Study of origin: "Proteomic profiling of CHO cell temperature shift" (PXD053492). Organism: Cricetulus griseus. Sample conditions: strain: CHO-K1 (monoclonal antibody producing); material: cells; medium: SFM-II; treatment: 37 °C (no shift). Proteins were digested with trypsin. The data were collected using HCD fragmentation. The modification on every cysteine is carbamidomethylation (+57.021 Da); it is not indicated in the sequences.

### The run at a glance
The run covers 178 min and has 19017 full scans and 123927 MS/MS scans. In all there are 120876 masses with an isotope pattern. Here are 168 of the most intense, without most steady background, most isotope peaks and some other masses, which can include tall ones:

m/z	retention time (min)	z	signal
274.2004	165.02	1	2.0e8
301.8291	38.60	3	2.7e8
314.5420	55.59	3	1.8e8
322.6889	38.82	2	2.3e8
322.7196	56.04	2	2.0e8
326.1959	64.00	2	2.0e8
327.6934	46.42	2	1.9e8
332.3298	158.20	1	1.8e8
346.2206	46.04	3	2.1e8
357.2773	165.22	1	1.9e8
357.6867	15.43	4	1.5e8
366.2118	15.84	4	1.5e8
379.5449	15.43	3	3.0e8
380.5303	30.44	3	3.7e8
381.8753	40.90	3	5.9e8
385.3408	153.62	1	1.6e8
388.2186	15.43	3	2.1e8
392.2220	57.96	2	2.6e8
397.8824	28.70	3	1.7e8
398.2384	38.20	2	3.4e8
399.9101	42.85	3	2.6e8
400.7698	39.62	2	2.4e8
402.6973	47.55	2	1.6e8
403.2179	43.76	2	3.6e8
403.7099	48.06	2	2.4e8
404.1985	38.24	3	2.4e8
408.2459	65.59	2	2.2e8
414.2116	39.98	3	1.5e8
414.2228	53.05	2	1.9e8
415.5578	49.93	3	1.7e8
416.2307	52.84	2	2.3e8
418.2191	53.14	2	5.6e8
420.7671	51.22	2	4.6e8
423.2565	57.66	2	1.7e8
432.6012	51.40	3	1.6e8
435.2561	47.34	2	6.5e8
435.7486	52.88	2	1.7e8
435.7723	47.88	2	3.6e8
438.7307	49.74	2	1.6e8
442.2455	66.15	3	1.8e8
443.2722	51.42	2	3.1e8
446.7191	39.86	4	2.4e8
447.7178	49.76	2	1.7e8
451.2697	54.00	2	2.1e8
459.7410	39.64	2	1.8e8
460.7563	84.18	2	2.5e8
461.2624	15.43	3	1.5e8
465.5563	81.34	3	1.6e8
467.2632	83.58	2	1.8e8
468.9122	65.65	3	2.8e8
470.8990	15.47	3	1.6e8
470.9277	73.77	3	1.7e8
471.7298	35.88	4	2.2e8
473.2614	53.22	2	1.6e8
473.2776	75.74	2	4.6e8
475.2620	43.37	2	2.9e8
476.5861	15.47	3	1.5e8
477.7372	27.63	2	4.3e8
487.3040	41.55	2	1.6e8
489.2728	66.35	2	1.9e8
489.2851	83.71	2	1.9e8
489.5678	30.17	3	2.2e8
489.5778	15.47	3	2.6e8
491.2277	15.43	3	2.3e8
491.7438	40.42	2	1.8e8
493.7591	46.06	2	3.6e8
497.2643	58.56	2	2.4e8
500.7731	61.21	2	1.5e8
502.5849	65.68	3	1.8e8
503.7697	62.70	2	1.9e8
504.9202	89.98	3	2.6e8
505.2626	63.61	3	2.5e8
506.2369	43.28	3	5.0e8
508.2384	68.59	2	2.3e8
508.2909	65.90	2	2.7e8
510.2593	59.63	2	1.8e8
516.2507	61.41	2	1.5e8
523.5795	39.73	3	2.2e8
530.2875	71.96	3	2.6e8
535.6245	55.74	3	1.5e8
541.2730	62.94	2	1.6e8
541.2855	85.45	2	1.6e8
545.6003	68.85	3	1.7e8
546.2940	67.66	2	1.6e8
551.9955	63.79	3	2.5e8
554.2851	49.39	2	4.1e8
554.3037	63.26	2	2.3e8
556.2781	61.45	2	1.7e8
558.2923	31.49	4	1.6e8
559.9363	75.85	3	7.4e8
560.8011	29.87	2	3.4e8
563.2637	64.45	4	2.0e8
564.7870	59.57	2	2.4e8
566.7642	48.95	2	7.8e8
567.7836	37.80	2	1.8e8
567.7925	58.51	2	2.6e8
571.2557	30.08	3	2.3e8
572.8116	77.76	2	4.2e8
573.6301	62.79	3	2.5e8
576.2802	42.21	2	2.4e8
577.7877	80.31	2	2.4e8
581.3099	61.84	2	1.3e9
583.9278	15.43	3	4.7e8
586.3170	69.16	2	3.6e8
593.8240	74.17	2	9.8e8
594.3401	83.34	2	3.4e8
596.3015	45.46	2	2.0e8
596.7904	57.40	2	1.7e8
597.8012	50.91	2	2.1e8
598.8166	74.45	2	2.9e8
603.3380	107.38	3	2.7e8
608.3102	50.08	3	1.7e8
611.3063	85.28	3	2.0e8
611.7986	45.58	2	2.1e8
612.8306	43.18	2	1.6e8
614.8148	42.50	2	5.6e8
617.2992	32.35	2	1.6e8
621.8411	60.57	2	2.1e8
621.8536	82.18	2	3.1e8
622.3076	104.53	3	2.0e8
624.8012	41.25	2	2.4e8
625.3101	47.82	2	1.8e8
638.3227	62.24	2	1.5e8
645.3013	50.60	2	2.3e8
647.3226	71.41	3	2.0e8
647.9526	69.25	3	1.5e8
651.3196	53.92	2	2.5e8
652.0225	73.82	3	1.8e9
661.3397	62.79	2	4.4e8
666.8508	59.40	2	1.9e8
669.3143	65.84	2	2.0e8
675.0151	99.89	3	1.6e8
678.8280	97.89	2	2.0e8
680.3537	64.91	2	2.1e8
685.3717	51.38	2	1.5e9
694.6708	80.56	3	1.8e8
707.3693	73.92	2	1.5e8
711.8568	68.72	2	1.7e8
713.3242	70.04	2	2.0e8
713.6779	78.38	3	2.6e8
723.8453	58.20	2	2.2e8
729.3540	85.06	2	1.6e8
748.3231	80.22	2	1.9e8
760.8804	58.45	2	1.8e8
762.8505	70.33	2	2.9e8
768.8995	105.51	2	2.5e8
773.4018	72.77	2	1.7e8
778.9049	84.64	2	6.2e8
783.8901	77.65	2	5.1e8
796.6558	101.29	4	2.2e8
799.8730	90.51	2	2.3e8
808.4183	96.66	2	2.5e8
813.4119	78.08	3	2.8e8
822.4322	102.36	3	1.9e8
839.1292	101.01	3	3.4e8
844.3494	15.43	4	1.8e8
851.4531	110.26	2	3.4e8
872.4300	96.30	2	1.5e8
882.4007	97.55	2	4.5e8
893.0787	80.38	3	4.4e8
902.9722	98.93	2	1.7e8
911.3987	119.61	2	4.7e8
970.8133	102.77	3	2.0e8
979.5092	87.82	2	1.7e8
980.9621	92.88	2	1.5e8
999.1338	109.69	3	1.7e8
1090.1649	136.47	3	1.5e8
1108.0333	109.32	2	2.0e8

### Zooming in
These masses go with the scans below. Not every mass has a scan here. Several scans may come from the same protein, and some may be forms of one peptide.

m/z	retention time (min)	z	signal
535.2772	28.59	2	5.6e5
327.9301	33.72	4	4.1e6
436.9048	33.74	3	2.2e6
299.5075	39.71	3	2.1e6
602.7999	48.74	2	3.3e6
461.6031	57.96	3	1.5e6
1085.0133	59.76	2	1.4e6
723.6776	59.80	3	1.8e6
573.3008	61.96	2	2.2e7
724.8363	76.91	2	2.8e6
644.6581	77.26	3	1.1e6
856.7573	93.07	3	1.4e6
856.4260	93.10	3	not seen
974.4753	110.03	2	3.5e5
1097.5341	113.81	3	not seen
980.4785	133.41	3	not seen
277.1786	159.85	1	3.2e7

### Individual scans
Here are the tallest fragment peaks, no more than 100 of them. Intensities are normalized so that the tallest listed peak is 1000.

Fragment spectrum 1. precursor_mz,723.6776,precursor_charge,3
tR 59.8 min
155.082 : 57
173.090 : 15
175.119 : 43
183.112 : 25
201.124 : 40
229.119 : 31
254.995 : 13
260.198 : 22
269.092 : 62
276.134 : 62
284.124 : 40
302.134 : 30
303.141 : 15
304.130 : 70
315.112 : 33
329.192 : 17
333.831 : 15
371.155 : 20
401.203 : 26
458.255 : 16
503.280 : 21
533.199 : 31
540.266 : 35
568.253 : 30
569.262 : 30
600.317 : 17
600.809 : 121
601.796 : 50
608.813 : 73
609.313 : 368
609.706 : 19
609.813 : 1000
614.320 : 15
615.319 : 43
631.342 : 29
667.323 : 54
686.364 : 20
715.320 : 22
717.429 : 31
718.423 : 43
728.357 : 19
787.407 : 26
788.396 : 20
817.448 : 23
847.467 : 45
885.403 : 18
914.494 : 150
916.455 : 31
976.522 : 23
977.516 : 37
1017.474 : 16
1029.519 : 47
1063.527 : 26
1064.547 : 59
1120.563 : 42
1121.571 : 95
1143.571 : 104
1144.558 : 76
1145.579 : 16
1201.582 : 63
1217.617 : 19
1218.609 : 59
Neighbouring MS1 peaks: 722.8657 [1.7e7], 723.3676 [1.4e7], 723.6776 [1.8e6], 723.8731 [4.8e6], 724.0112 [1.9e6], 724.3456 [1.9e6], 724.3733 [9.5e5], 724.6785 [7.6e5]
Peak annotations:
y1	175.119
y3	329.192
y6	615.319
y7	686.364
y8	787.407
y9	916.455
y12	1201.582
b2	173.090
b3	302.134
b4	401.203
b7	715.320
b2-H2O	155.082
b3-H2O	284.124
Best hit: ATEVPGCPGVPSTETAGQTGPR (0.90)
Protein: Alpha-taxilin (Txlna, G3H949)

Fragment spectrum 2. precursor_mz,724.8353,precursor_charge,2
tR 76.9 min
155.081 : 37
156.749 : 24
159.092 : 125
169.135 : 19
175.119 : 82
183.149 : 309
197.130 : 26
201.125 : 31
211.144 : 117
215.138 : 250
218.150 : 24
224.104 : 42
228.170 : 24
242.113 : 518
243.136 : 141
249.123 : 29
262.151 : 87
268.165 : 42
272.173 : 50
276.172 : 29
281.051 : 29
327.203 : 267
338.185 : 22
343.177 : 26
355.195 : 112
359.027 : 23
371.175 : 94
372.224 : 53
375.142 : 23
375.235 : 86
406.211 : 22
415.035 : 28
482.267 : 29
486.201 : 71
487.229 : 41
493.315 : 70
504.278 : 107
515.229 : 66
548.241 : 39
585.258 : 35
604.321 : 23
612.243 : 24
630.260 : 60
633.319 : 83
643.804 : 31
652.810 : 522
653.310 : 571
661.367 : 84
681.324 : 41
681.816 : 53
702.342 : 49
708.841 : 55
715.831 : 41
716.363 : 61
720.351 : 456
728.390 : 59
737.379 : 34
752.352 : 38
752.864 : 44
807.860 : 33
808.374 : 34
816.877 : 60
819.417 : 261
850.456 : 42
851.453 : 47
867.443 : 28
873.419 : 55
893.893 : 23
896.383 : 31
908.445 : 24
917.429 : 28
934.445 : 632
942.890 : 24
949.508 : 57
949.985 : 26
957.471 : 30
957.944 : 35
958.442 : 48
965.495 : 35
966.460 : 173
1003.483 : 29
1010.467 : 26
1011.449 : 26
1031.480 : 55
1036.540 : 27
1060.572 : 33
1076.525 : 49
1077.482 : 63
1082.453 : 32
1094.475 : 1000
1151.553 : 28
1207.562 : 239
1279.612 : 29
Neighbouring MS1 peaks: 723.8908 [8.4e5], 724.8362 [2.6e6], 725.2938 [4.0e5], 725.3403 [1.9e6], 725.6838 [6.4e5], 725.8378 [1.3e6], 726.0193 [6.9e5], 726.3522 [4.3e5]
Peak annotations:
y1	175.119
y2	262.151
y3	375.235
y4	504.278
y5	633.319
y6	720.351
y7	819.417
y8	934.445
y9	1094.475
y10	1207.562
y11^2	652.810
y12^2	681.324
b3	242.113
b4	355.195
b5	515.229
b6	630.260
y6-H2O	702.342
y8-NH3	917.429
y11-H2O^2	643.804
b3-H2O	224.104
b6-H2O	612.243
a4	327.203
a5	487.229
prec-H2O^2	715.831
int GP	155.081
int PL-CO	183.149
int LS	201.125
int PL	211.144
int GPL	268.165
int PLC	371.175
int PLCD	486.201
y11^2 M+1	653.310
Best hit: SGPLCDVSEELSR (0.99)
Protein: Alpha-taxilin (Txlna, G3H949)
Another precursor seems to contribute: IEWLESHQDADIEDFKAK [z=3] - y2 218.150, y4 493.315, y6 737.379, y8 965.495, y10 1151.553, y11 1279.612

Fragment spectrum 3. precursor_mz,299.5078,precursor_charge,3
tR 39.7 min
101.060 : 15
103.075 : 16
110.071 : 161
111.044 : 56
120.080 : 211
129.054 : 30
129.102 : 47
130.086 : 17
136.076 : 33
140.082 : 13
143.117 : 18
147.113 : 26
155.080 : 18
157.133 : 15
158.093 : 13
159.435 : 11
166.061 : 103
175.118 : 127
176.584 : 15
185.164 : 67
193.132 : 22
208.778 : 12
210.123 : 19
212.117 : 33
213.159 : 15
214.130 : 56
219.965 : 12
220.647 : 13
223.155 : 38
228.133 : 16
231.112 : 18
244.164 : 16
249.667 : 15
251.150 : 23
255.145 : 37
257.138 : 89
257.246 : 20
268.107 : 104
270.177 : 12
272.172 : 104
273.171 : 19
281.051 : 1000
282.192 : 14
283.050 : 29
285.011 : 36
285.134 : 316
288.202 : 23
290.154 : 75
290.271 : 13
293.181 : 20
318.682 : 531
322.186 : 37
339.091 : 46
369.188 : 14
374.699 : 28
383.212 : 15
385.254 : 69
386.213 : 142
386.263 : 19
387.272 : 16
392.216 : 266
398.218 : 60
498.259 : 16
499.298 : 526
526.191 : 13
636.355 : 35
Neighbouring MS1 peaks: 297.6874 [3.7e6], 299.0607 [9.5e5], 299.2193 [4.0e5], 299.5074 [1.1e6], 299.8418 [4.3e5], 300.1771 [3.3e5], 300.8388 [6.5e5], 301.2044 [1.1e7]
Peak annotations:
y1	175.118
y2	272.172
y3	386.213
y4	499.298
y5	636.355
y5^2	318.682
y6^2	392.216
b3	398.218
y1-NH3	158.093
y2-NH3	255.145
y3-NH3	369.188
int HI-CO	223.155
int IN	228.133
int HI	251.150
int FH-CO	257.138
int FH	285.134
imm H	110.071
imm F	120.080
Best hit: IFHINPR (0.99)
Protein: DNA-directed RNA polymerase II subunit RPB1 (POLR2A, P11414)

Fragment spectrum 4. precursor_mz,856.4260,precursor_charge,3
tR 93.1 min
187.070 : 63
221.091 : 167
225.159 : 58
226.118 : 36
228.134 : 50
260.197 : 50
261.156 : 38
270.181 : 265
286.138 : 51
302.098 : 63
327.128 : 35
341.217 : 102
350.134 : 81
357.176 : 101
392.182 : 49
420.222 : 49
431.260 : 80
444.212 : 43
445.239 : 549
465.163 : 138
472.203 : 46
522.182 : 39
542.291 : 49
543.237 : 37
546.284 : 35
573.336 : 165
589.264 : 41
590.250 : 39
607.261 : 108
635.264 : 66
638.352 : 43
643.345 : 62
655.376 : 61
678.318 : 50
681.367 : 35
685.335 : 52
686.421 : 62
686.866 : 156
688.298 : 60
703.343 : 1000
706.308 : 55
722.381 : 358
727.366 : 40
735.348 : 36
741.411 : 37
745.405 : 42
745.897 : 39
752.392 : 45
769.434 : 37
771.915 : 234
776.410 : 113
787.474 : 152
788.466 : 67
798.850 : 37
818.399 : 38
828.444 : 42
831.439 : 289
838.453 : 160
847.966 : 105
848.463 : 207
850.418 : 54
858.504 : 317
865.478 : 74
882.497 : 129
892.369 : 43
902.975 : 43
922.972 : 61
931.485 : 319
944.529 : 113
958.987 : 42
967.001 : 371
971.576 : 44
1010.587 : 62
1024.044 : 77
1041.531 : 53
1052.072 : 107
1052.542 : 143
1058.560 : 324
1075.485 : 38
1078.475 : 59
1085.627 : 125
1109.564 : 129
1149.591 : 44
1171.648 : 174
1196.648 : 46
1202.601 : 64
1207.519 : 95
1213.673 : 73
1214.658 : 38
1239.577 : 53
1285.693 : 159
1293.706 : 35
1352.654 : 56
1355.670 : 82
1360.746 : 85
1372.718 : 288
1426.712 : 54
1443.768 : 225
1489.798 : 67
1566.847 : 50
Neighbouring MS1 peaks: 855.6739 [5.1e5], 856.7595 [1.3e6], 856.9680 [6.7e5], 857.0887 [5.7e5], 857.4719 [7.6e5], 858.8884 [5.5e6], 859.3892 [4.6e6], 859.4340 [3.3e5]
Peak annotations:
y2	261.156
y4	445.239
y5	573.336
y6	686.421
y7	787.474
y8	858.504
y9	971.576
y10	1085.627
y11	1213.673
y12	1360.746
y13	1489.798
y13^2	745.405
y15^2	838.453
y16^2	902.975
y17^2	931.485
y18^2	967.001
y20^2	1052.072
y21^2	1109.564
y23^2	1202.601
b2	221.091
b3	350.134
b4	465.163
b5	522.182
b6	635.264
b7	706.308
b9	892.369
b11	1078.475
b12	1207.519
y11-NH3	1196.648
y17-NH3^2	922.972
b7-H2O	688.298
prec-H2O^3	850.418
int DGL	286.138
int GED	302.098
int DGLA	357.176
Best hit: YGEDGLAGESVEFQNLATLKPSNK (0.99)
Protein: DNA-directed RNA polymerase II subunit RPB1 (POLR2A, P11414)

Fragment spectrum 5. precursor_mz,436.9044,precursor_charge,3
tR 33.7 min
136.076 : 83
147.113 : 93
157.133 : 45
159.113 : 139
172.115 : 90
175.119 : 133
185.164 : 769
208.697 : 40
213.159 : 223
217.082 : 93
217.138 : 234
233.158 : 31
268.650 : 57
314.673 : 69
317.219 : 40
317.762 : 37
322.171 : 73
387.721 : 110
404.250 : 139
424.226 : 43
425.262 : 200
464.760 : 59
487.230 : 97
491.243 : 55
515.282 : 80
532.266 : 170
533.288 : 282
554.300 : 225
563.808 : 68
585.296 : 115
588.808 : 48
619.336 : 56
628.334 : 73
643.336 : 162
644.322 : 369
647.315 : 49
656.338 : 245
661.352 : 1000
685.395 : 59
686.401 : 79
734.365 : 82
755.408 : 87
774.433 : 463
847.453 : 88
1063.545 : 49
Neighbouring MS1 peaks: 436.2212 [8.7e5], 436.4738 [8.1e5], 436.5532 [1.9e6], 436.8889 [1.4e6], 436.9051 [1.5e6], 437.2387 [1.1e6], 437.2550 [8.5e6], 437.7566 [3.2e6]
Peak annotations:
y1	175.119
y3	425.262
y4	554.300
y10^2	619.336
b5	585.296
b6	656.338
b7	755.408
y4-H2O^2	268.650
a2	157.133
Best hit: AIRDEAVEHIR (0.99)
Protein: Complex I intermediate-associated protein 30, mitochondrial (Ndufaf1, G3H103)
Another precursor seems to contribute: VLQESGLK [z=2] - y1 147.113, b2 213.159, y3 317.219, y4 404.250, y6 661.352, y7 774.433

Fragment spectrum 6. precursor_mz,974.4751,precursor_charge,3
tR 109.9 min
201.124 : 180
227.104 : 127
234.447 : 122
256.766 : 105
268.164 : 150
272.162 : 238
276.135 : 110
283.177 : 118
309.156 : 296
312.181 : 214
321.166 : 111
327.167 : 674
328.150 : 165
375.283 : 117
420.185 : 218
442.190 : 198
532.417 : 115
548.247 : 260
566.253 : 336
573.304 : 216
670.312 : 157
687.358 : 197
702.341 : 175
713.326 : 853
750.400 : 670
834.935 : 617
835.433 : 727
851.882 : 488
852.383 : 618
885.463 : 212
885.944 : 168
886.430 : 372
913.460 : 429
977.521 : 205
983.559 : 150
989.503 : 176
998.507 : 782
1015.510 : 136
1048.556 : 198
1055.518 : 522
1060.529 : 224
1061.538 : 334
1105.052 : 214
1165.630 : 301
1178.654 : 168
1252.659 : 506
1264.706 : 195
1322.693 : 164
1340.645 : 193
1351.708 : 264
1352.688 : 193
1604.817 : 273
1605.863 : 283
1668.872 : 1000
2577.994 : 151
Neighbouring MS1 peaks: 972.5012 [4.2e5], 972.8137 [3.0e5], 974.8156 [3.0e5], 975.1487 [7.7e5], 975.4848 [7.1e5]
Peak annotations:
y2	312.181
y6	750.400
y8	977.521
y9	1048.556
y11	1252.659
y12	1351.708
y15	1668.872
y15^2	834.935
y16^2	885.463
y18^2	998.507
y19^2	1055.518
y20^2	1105.052
b5	566.253
b6	713.326
y18-H2O^2	989.503
b4-H2O	420.185
b5-H2O	548.247
a3	309.156
int PE	227.104
int QF	276.135
int QPT	327.167
int PET	328.150
int NPET	442.190
int PTQFV	573.304
y15^2 M+1	835.433
Best hit: [Gln->pyro-Glu]-QQPTQFVNPETPGYVGFANLPNQVHR (0.90)
Protein: Septin (Septin2, A0A8C2LWT2)

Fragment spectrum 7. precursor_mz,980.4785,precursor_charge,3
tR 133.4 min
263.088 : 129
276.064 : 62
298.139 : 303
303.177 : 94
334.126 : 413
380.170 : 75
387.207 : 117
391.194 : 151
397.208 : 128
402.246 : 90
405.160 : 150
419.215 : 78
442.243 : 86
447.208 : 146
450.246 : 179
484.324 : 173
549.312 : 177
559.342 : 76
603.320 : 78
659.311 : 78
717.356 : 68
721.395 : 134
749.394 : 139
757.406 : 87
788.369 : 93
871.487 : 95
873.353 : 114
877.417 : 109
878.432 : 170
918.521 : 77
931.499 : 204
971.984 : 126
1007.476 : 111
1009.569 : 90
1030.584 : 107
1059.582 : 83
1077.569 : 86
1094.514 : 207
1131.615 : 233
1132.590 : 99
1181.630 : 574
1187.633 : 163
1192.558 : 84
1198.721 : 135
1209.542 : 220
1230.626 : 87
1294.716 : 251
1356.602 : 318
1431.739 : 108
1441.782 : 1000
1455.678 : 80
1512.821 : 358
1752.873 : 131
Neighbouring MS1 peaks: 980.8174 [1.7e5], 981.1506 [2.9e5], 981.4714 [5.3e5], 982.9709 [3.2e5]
Peak annotations:
y2	303.177
y3	450.246
y4	549.312
y6	749.394
y7	878.432
y8	1007.476
y9	1094.514
y10	1209.542
y11	1356.602
y12	1455.678
b10	1059.582
b12	1187.633
int PAE	298.139
int PAEV	397.208
Best hit: LTALQAVTNFGAPAEVFDSEEAEVFQR (0.90)
Protein: Bromodomain-containing protein 7 isoform X3 (Brd7, A0A9J7FND3)
Another precursor seems to contribute: MMAIAPNVTVMVGELVGAR [z=2] - b2 263.088, b3 334.126, y4 402.246, b4 447.208, y9 931.499, y11 1131.615, y14 1441.782, y15 1512.821

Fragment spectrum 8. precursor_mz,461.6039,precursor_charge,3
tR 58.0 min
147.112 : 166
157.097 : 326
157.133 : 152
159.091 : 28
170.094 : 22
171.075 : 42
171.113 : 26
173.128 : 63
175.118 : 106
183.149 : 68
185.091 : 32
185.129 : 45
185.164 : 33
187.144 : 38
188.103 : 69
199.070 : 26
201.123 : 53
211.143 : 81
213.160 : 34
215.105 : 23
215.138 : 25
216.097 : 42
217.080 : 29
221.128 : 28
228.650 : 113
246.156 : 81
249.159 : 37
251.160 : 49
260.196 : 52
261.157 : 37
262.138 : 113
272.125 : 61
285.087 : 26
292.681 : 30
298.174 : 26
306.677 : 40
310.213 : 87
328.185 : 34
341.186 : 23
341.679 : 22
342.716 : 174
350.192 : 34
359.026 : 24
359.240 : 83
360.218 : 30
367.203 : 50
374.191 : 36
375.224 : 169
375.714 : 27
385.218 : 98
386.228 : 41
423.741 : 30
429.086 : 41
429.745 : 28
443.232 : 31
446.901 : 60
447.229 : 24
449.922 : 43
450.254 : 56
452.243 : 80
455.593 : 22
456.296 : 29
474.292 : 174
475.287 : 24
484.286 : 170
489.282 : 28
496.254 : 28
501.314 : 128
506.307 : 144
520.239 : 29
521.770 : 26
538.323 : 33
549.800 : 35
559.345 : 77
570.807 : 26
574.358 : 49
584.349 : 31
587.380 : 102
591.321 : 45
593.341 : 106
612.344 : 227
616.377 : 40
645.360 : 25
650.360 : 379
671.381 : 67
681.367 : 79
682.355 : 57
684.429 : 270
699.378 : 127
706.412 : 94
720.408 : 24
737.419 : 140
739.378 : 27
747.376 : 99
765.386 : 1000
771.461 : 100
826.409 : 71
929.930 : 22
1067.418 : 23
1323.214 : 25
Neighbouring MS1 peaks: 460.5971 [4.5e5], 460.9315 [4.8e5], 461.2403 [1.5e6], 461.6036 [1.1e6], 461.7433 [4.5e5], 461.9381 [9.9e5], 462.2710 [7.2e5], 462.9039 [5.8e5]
Peak annotations:
y1	147.112
y2	262.138
y3	375.224
y4	474.292
y5	587.380
y6	684.429
y6^2	342.716
y7	771.461
y7^2	386.228
b3	385.218
b4	484.286
b5	612.344
b5^2	306.677
b6	699.378
b6^2	350.192
b3-H2O	367.203
b6-H2O	681.367
b6-NH3	682.355
b6-H2O^2	341.186
b6-NH3^2	341.679
a4	456.296
a5	584.349
a6	671.381
int SPL	298.174
int PLV	310.213
int VLD	328.185
int PLVLD	538.323
Best hit: IRDVQSPLVLDK (0.99)
Protein: Complex I intermediate-associated protein 30, mitochondrial (Ndufaf1, G3H103)

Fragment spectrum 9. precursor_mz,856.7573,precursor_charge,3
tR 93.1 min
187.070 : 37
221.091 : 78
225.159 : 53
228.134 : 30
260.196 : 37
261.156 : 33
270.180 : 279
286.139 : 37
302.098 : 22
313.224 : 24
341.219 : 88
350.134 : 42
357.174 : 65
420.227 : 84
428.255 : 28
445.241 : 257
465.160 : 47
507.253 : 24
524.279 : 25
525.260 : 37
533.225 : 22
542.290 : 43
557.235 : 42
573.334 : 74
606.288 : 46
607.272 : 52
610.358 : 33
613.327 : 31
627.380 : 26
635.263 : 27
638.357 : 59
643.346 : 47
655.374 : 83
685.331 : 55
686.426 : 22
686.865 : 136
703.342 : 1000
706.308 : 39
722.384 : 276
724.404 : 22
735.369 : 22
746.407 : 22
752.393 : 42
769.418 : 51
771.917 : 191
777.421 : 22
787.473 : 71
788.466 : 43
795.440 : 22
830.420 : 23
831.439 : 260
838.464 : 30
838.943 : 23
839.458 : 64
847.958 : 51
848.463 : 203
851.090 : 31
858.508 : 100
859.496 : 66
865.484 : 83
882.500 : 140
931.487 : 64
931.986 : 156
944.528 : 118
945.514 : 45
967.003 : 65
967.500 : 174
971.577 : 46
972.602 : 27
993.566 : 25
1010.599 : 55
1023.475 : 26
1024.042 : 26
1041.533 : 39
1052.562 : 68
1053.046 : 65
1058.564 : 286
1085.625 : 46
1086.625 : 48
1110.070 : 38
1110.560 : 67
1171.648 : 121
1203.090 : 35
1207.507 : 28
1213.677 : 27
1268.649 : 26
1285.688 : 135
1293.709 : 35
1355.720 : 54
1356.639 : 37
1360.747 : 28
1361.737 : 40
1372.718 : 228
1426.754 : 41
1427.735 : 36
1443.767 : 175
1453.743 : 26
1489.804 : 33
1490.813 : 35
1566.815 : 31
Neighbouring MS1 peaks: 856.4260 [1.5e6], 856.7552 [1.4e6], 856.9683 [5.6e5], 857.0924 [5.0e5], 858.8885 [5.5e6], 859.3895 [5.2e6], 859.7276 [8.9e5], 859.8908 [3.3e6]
Peak annotations:
y2	261.156
y4	445.241
y5	573.334
y6	686.426
y7	787.473
y8	858.508
y9	971.577
y10	1086.625
y12	1361.737
y13	1490.813
y14^2	795.440
y15^2	838.943
y17^2	931.986
y18^2	967.500
y19^2	1024.042
y20^2	1052.562
y21^2	1110.070
y23^2	1203.090
b2	221.091
b3	350.134
b4	465.160
b6	635.263
b7	706.308
b12	1207.507
y15-NH3^2	830.420
a6	607.272
prec-NH3^3	851.090
int DGL	286.139
int GED	302.098
Best hit: YGEDGLAGESVEFQN[Deamidated]LATLKPSNK (0.35); YGEDGLAGESVEFQNLATLKPSNK as its M+1 isotope (0.25); YGEDGLAGESVEFQ[Deamidated]NLATLKPSNK (0.20)
Protein: DNA-directed RNA polymerase II subunit RPB1 (POLR2A, P11414), if the peptide is right

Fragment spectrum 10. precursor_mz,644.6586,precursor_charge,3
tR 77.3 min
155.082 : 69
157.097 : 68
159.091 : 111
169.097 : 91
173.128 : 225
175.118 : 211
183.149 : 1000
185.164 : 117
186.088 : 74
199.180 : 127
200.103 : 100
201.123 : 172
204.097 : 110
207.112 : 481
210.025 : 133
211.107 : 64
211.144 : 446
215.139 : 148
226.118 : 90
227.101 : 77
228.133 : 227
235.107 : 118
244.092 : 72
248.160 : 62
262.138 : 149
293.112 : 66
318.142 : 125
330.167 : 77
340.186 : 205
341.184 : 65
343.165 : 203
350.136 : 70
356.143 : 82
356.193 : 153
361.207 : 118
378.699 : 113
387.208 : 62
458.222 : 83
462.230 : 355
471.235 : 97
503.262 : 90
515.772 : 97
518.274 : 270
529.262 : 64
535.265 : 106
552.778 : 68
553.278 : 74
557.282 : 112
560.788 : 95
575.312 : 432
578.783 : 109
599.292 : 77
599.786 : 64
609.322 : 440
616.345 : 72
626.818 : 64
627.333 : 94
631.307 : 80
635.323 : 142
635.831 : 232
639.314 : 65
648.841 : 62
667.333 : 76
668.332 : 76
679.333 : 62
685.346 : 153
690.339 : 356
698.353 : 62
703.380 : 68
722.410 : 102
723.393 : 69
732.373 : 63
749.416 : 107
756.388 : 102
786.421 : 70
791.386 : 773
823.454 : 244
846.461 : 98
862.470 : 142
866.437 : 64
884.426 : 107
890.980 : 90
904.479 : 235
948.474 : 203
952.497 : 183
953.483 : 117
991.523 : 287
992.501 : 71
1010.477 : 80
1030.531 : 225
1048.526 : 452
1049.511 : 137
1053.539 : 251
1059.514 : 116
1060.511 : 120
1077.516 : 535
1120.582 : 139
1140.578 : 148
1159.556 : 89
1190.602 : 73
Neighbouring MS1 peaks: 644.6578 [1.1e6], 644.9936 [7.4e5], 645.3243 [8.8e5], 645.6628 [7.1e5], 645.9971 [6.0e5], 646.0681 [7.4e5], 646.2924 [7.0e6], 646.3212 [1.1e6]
Peak annotations:
y1	175.118
y4	462.230
y5	575.312
y6	690.339
y7	791.386
y8	904.479
y10	1048.526
b2	228.133
b3	343.165
b5	557.282
b7	685.346
b8	756.388
y11-NH3	1159.556
y14-H2O^2	679.333
b2-NH3	211.107
b7-H2O	667.333
b7-NH3	668.332
b9-H2O	866.437
b11-H2O	1010.477
int AGA	200.103
int DLT	330.167
int QDLT	458.222
Best hit: VQDLTAGAQGSLTDIGTER (0.99)
Protein: Alpha-taxilin (Txlna, G3H949)

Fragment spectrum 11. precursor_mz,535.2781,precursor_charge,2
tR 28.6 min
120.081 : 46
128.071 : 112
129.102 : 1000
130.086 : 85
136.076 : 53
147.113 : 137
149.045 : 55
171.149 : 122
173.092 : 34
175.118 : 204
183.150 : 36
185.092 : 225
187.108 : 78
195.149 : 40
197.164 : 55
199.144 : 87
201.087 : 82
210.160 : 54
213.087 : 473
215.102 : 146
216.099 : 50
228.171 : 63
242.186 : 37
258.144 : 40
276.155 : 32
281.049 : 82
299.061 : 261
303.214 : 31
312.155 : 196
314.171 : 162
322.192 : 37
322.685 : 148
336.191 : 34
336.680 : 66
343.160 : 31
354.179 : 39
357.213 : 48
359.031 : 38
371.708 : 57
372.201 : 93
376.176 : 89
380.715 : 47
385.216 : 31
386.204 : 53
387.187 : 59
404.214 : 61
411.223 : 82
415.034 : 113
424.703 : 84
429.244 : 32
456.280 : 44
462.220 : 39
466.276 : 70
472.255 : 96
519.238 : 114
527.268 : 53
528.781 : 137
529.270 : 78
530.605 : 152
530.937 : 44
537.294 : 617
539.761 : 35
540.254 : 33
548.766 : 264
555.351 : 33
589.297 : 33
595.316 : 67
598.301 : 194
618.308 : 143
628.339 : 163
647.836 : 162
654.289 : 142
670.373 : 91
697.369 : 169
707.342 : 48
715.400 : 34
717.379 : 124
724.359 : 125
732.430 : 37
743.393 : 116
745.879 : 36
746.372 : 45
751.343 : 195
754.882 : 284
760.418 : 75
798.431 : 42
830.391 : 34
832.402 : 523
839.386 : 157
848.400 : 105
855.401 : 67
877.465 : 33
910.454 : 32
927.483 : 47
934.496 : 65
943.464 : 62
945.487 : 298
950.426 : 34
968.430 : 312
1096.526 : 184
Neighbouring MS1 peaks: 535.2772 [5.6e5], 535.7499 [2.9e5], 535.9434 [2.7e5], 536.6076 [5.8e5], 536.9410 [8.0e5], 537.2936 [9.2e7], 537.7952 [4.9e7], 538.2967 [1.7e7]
Peak annotations: none
Best hit: unassigned

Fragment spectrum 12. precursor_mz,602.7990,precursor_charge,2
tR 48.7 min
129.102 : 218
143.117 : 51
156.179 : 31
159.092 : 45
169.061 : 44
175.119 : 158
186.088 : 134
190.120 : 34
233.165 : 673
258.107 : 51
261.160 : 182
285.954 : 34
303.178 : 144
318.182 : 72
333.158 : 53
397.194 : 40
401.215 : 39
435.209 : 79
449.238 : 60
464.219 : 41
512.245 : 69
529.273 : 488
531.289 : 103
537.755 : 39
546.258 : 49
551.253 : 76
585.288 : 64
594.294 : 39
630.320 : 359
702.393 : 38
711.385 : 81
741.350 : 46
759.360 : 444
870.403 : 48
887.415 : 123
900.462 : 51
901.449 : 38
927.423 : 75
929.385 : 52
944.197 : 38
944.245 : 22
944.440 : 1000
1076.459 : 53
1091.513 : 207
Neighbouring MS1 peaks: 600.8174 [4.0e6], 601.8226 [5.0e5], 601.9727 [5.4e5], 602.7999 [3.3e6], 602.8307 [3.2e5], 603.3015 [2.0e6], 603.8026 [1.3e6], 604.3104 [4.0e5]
Peak annotations:
y1	175.119
y2	303.178
y4	529.273
y5	630.320
y6	759.360
y7	887.415
y8	944.440
y9	1091.513
y9^2	546.258
b2	261.160
b3	318.182
y4-NH3	512.245
y6-H2O	741.350
y7-NH3	870.403
y7-H2O^2	435.209
y8-NH3	927.423
a2	233.165
prec-NH3^2	594.294
int GQ	186.088
int QE	258.107
int FGQ	333.158
Best hit: LFGQETPEQR (0.99)
Protein: Oxysterol-binding protein (I79_000648, G3GSN1)

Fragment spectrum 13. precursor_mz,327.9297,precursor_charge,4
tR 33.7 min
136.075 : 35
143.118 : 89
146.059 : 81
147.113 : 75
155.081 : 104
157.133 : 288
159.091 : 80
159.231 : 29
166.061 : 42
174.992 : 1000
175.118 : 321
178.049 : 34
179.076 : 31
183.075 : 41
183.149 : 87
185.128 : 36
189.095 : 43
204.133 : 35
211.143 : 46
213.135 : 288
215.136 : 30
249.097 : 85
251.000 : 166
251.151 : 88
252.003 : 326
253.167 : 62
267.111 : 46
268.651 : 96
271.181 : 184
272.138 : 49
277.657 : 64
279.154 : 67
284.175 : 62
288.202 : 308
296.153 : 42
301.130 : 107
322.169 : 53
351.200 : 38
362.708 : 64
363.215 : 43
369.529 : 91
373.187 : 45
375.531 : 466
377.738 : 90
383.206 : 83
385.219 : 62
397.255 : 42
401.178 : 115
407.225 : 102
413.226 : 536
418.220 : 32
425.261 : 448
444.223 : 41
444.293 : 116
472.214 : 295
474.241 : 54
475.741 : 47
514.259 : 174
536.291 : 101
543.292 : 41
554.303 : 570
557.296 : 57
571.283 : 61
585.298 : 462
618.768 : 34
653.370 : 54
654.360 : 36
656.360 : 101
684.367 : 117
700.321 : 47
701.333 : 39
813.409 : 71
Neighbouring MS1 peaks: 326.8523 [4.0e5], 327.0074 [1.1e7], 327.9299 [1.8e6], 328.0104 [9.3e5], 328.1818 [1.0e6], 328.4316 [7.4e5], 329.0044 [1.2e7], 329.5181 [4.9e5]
Same neutral mass as scan 5, at another charge and at about the same time. Recurring here: that scan's b5, y1, y3 and y4.
Peak annotations:
y1	175.118
y2	288.202
y3	425.261
y3^2	213.135
y4	554.303
y4^2	277.657
y5	653.370
y6^2	362.708
y9^3	375.531
y10^3	413.226
b2	185.128
b5	585.298
y4-H2O	536.291
y4-H2O^2	268.651
y7-H2O^2	418.220
y8-H2O^2	475.741
a2	157.133
int HI	251.151
int IRD	385.219
int RDE	401.178
int RDEA	472.214
int IRDE	514.259
Best hit: AIRDEAVEHIR (0.99)
Protein: Complex I intermediate-associated protein 30, mitochondrial (Ndufaf1, G3H103)

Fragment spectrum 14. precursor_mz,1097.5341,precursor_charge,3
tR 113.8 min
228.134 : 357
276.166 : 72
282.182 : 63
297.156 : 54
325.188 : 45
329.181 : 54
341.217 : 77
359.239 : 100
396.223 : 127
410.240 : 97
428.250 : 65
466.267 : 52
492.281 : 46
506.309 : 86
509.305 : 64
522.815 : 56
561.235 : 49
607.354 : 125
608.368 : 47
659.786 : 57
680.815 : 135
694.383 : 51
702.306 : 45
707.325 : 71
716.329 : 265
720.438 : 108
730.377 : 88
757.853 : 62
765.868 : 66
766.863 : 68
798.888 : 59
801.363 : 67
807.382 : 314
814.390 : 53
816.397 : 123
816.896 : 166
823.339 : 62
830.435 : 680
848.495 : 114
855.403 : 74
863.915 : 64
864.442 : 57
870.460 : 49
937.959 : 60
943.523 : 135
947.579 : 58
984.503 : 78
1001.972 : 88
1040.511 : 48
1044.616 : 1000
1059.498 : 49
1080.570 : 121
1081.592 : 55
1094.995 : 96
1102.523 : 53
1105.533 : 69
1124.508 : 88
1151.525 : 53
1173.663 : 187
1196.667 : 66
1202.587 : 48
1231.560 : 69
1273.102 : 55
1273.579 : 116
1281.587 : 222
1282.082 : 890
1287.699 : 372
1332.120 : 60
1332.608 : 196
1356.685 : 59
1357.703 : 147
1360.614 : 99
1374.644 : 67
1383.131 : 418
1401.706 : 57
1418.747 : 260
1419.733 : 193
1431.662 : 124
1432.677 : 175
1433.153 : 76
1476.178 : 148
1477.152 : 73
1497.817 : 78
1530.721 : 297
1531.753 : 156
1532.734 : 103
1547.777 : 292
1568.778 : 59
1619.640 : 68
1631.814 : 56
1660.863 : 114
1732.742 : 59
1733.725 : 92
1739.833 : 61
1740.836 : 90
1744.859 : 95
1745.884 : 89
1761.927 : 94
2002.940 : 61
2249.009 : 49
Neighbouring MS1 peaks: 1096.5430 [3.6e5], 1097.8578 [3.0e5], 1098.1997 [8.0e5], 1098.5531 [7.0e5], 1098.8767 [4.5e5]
Peak annotations:
y2	276.166
y7	830.435
y8	943.523
y9	1080.570
y15	1739.833
y20^2	1151.525
y22^2	1281.587
y23^2	1332.120
b2	228.134
b3	341.217
b4	428.250
b4-H2O	410.240
b5-H2O	509.305
y15 M+1	1740.836
Best hit: LNLSVTTPYNADFDGDEMNLHLPQSLETR (0.90)
Protein: DNA-directed RNA polymerase II subunit RPB1 (POLR2A, P11414)
Another precursor seems to contribute: LSQTSNVDKEEEAVTIEMNEPVQLTFALR [z=3] - b3 329.181, y3 359.239, y4 506.309, y5 607.354, y6 720.438, b7 730.377, y7 848.495, y9 1044.616, y10 1173.663, y11 1287.699, b12 1360.614, y12 1418.747, b13 1431.662, b14 1530.721, y13 1547.777, y14 1660.863, b16 1744.859, y15 1761.927

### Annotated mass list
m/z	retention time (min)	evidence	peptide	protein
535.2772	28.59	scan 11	unlabelled	-
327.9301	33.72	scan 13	AIRDEAVEHIR	Ndufaf1
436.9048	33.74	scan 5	AIRDEAVEHIR	Ndufaf1
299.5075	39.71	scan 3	IFHINPR	POLR2A
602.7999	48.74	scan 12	LFGQETPEQR	Oxysterol-binding protein (G3GSN1)
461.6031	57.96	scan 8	IRDVQSPLVLDK	Ndufaf1
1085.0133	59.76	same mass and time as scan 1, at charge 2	ATEVPGCPGVPSTETAGQTGPR	Txlna
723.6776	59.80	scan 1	ATEVPGCPGVPSTETAGQTGPR	Txlna
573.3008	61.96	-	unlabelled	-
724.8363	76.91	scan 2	SGPLCDVSEELSR	Txlna
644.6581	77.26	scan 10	VQDLTAGAQGSLTDIGTER	Txlna
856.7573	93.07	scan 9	YGEDGLAGESVEFQN[Deamidated]LATLKPSNK (only a guess)	POLR2A, if the peptide is right
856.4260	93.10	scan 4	YGEDGLAGESVEFQNLATLKPSNK	POLR2A
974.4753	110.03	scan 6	[Gln->pyro-Glu]-QQPTQFVNPETPGYVGFANLPNQVHR	Septin2
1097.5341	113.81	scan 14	LNLSVTTPYNADFDGDEMNLHLPQSLETR	POLR2A
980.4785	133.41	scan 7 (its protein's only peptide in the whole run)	LTALQAVTNFGAPAEVFDSEEAEVFQR	Brd7 (rests on one peptide)
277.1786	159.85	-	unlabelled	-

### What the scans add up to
- Scans 1, 2 and 10: 3 peptides of Alpha-taxilin (Txlna, G3H949). These scans cover residues 64-76, 485-503 and 529-550 of its 557 residues.
- Scans 3, 4 and 14: 3 peptides of DNA-directed RNA polymerase II subunit RPB1 (POLR2A, P11414). These scans cover residues 484-512, 891-914 and 993-999 of its 1970 residues. Scan 9 may belong here too.
- Scans 5, 8 and 13: 2 peptides of Complex I intermediate-associated protein 30, mitochondrial (Ndufaf1, G3H103). These scans cover residues 86-96 and 268-279 of its 329 residues.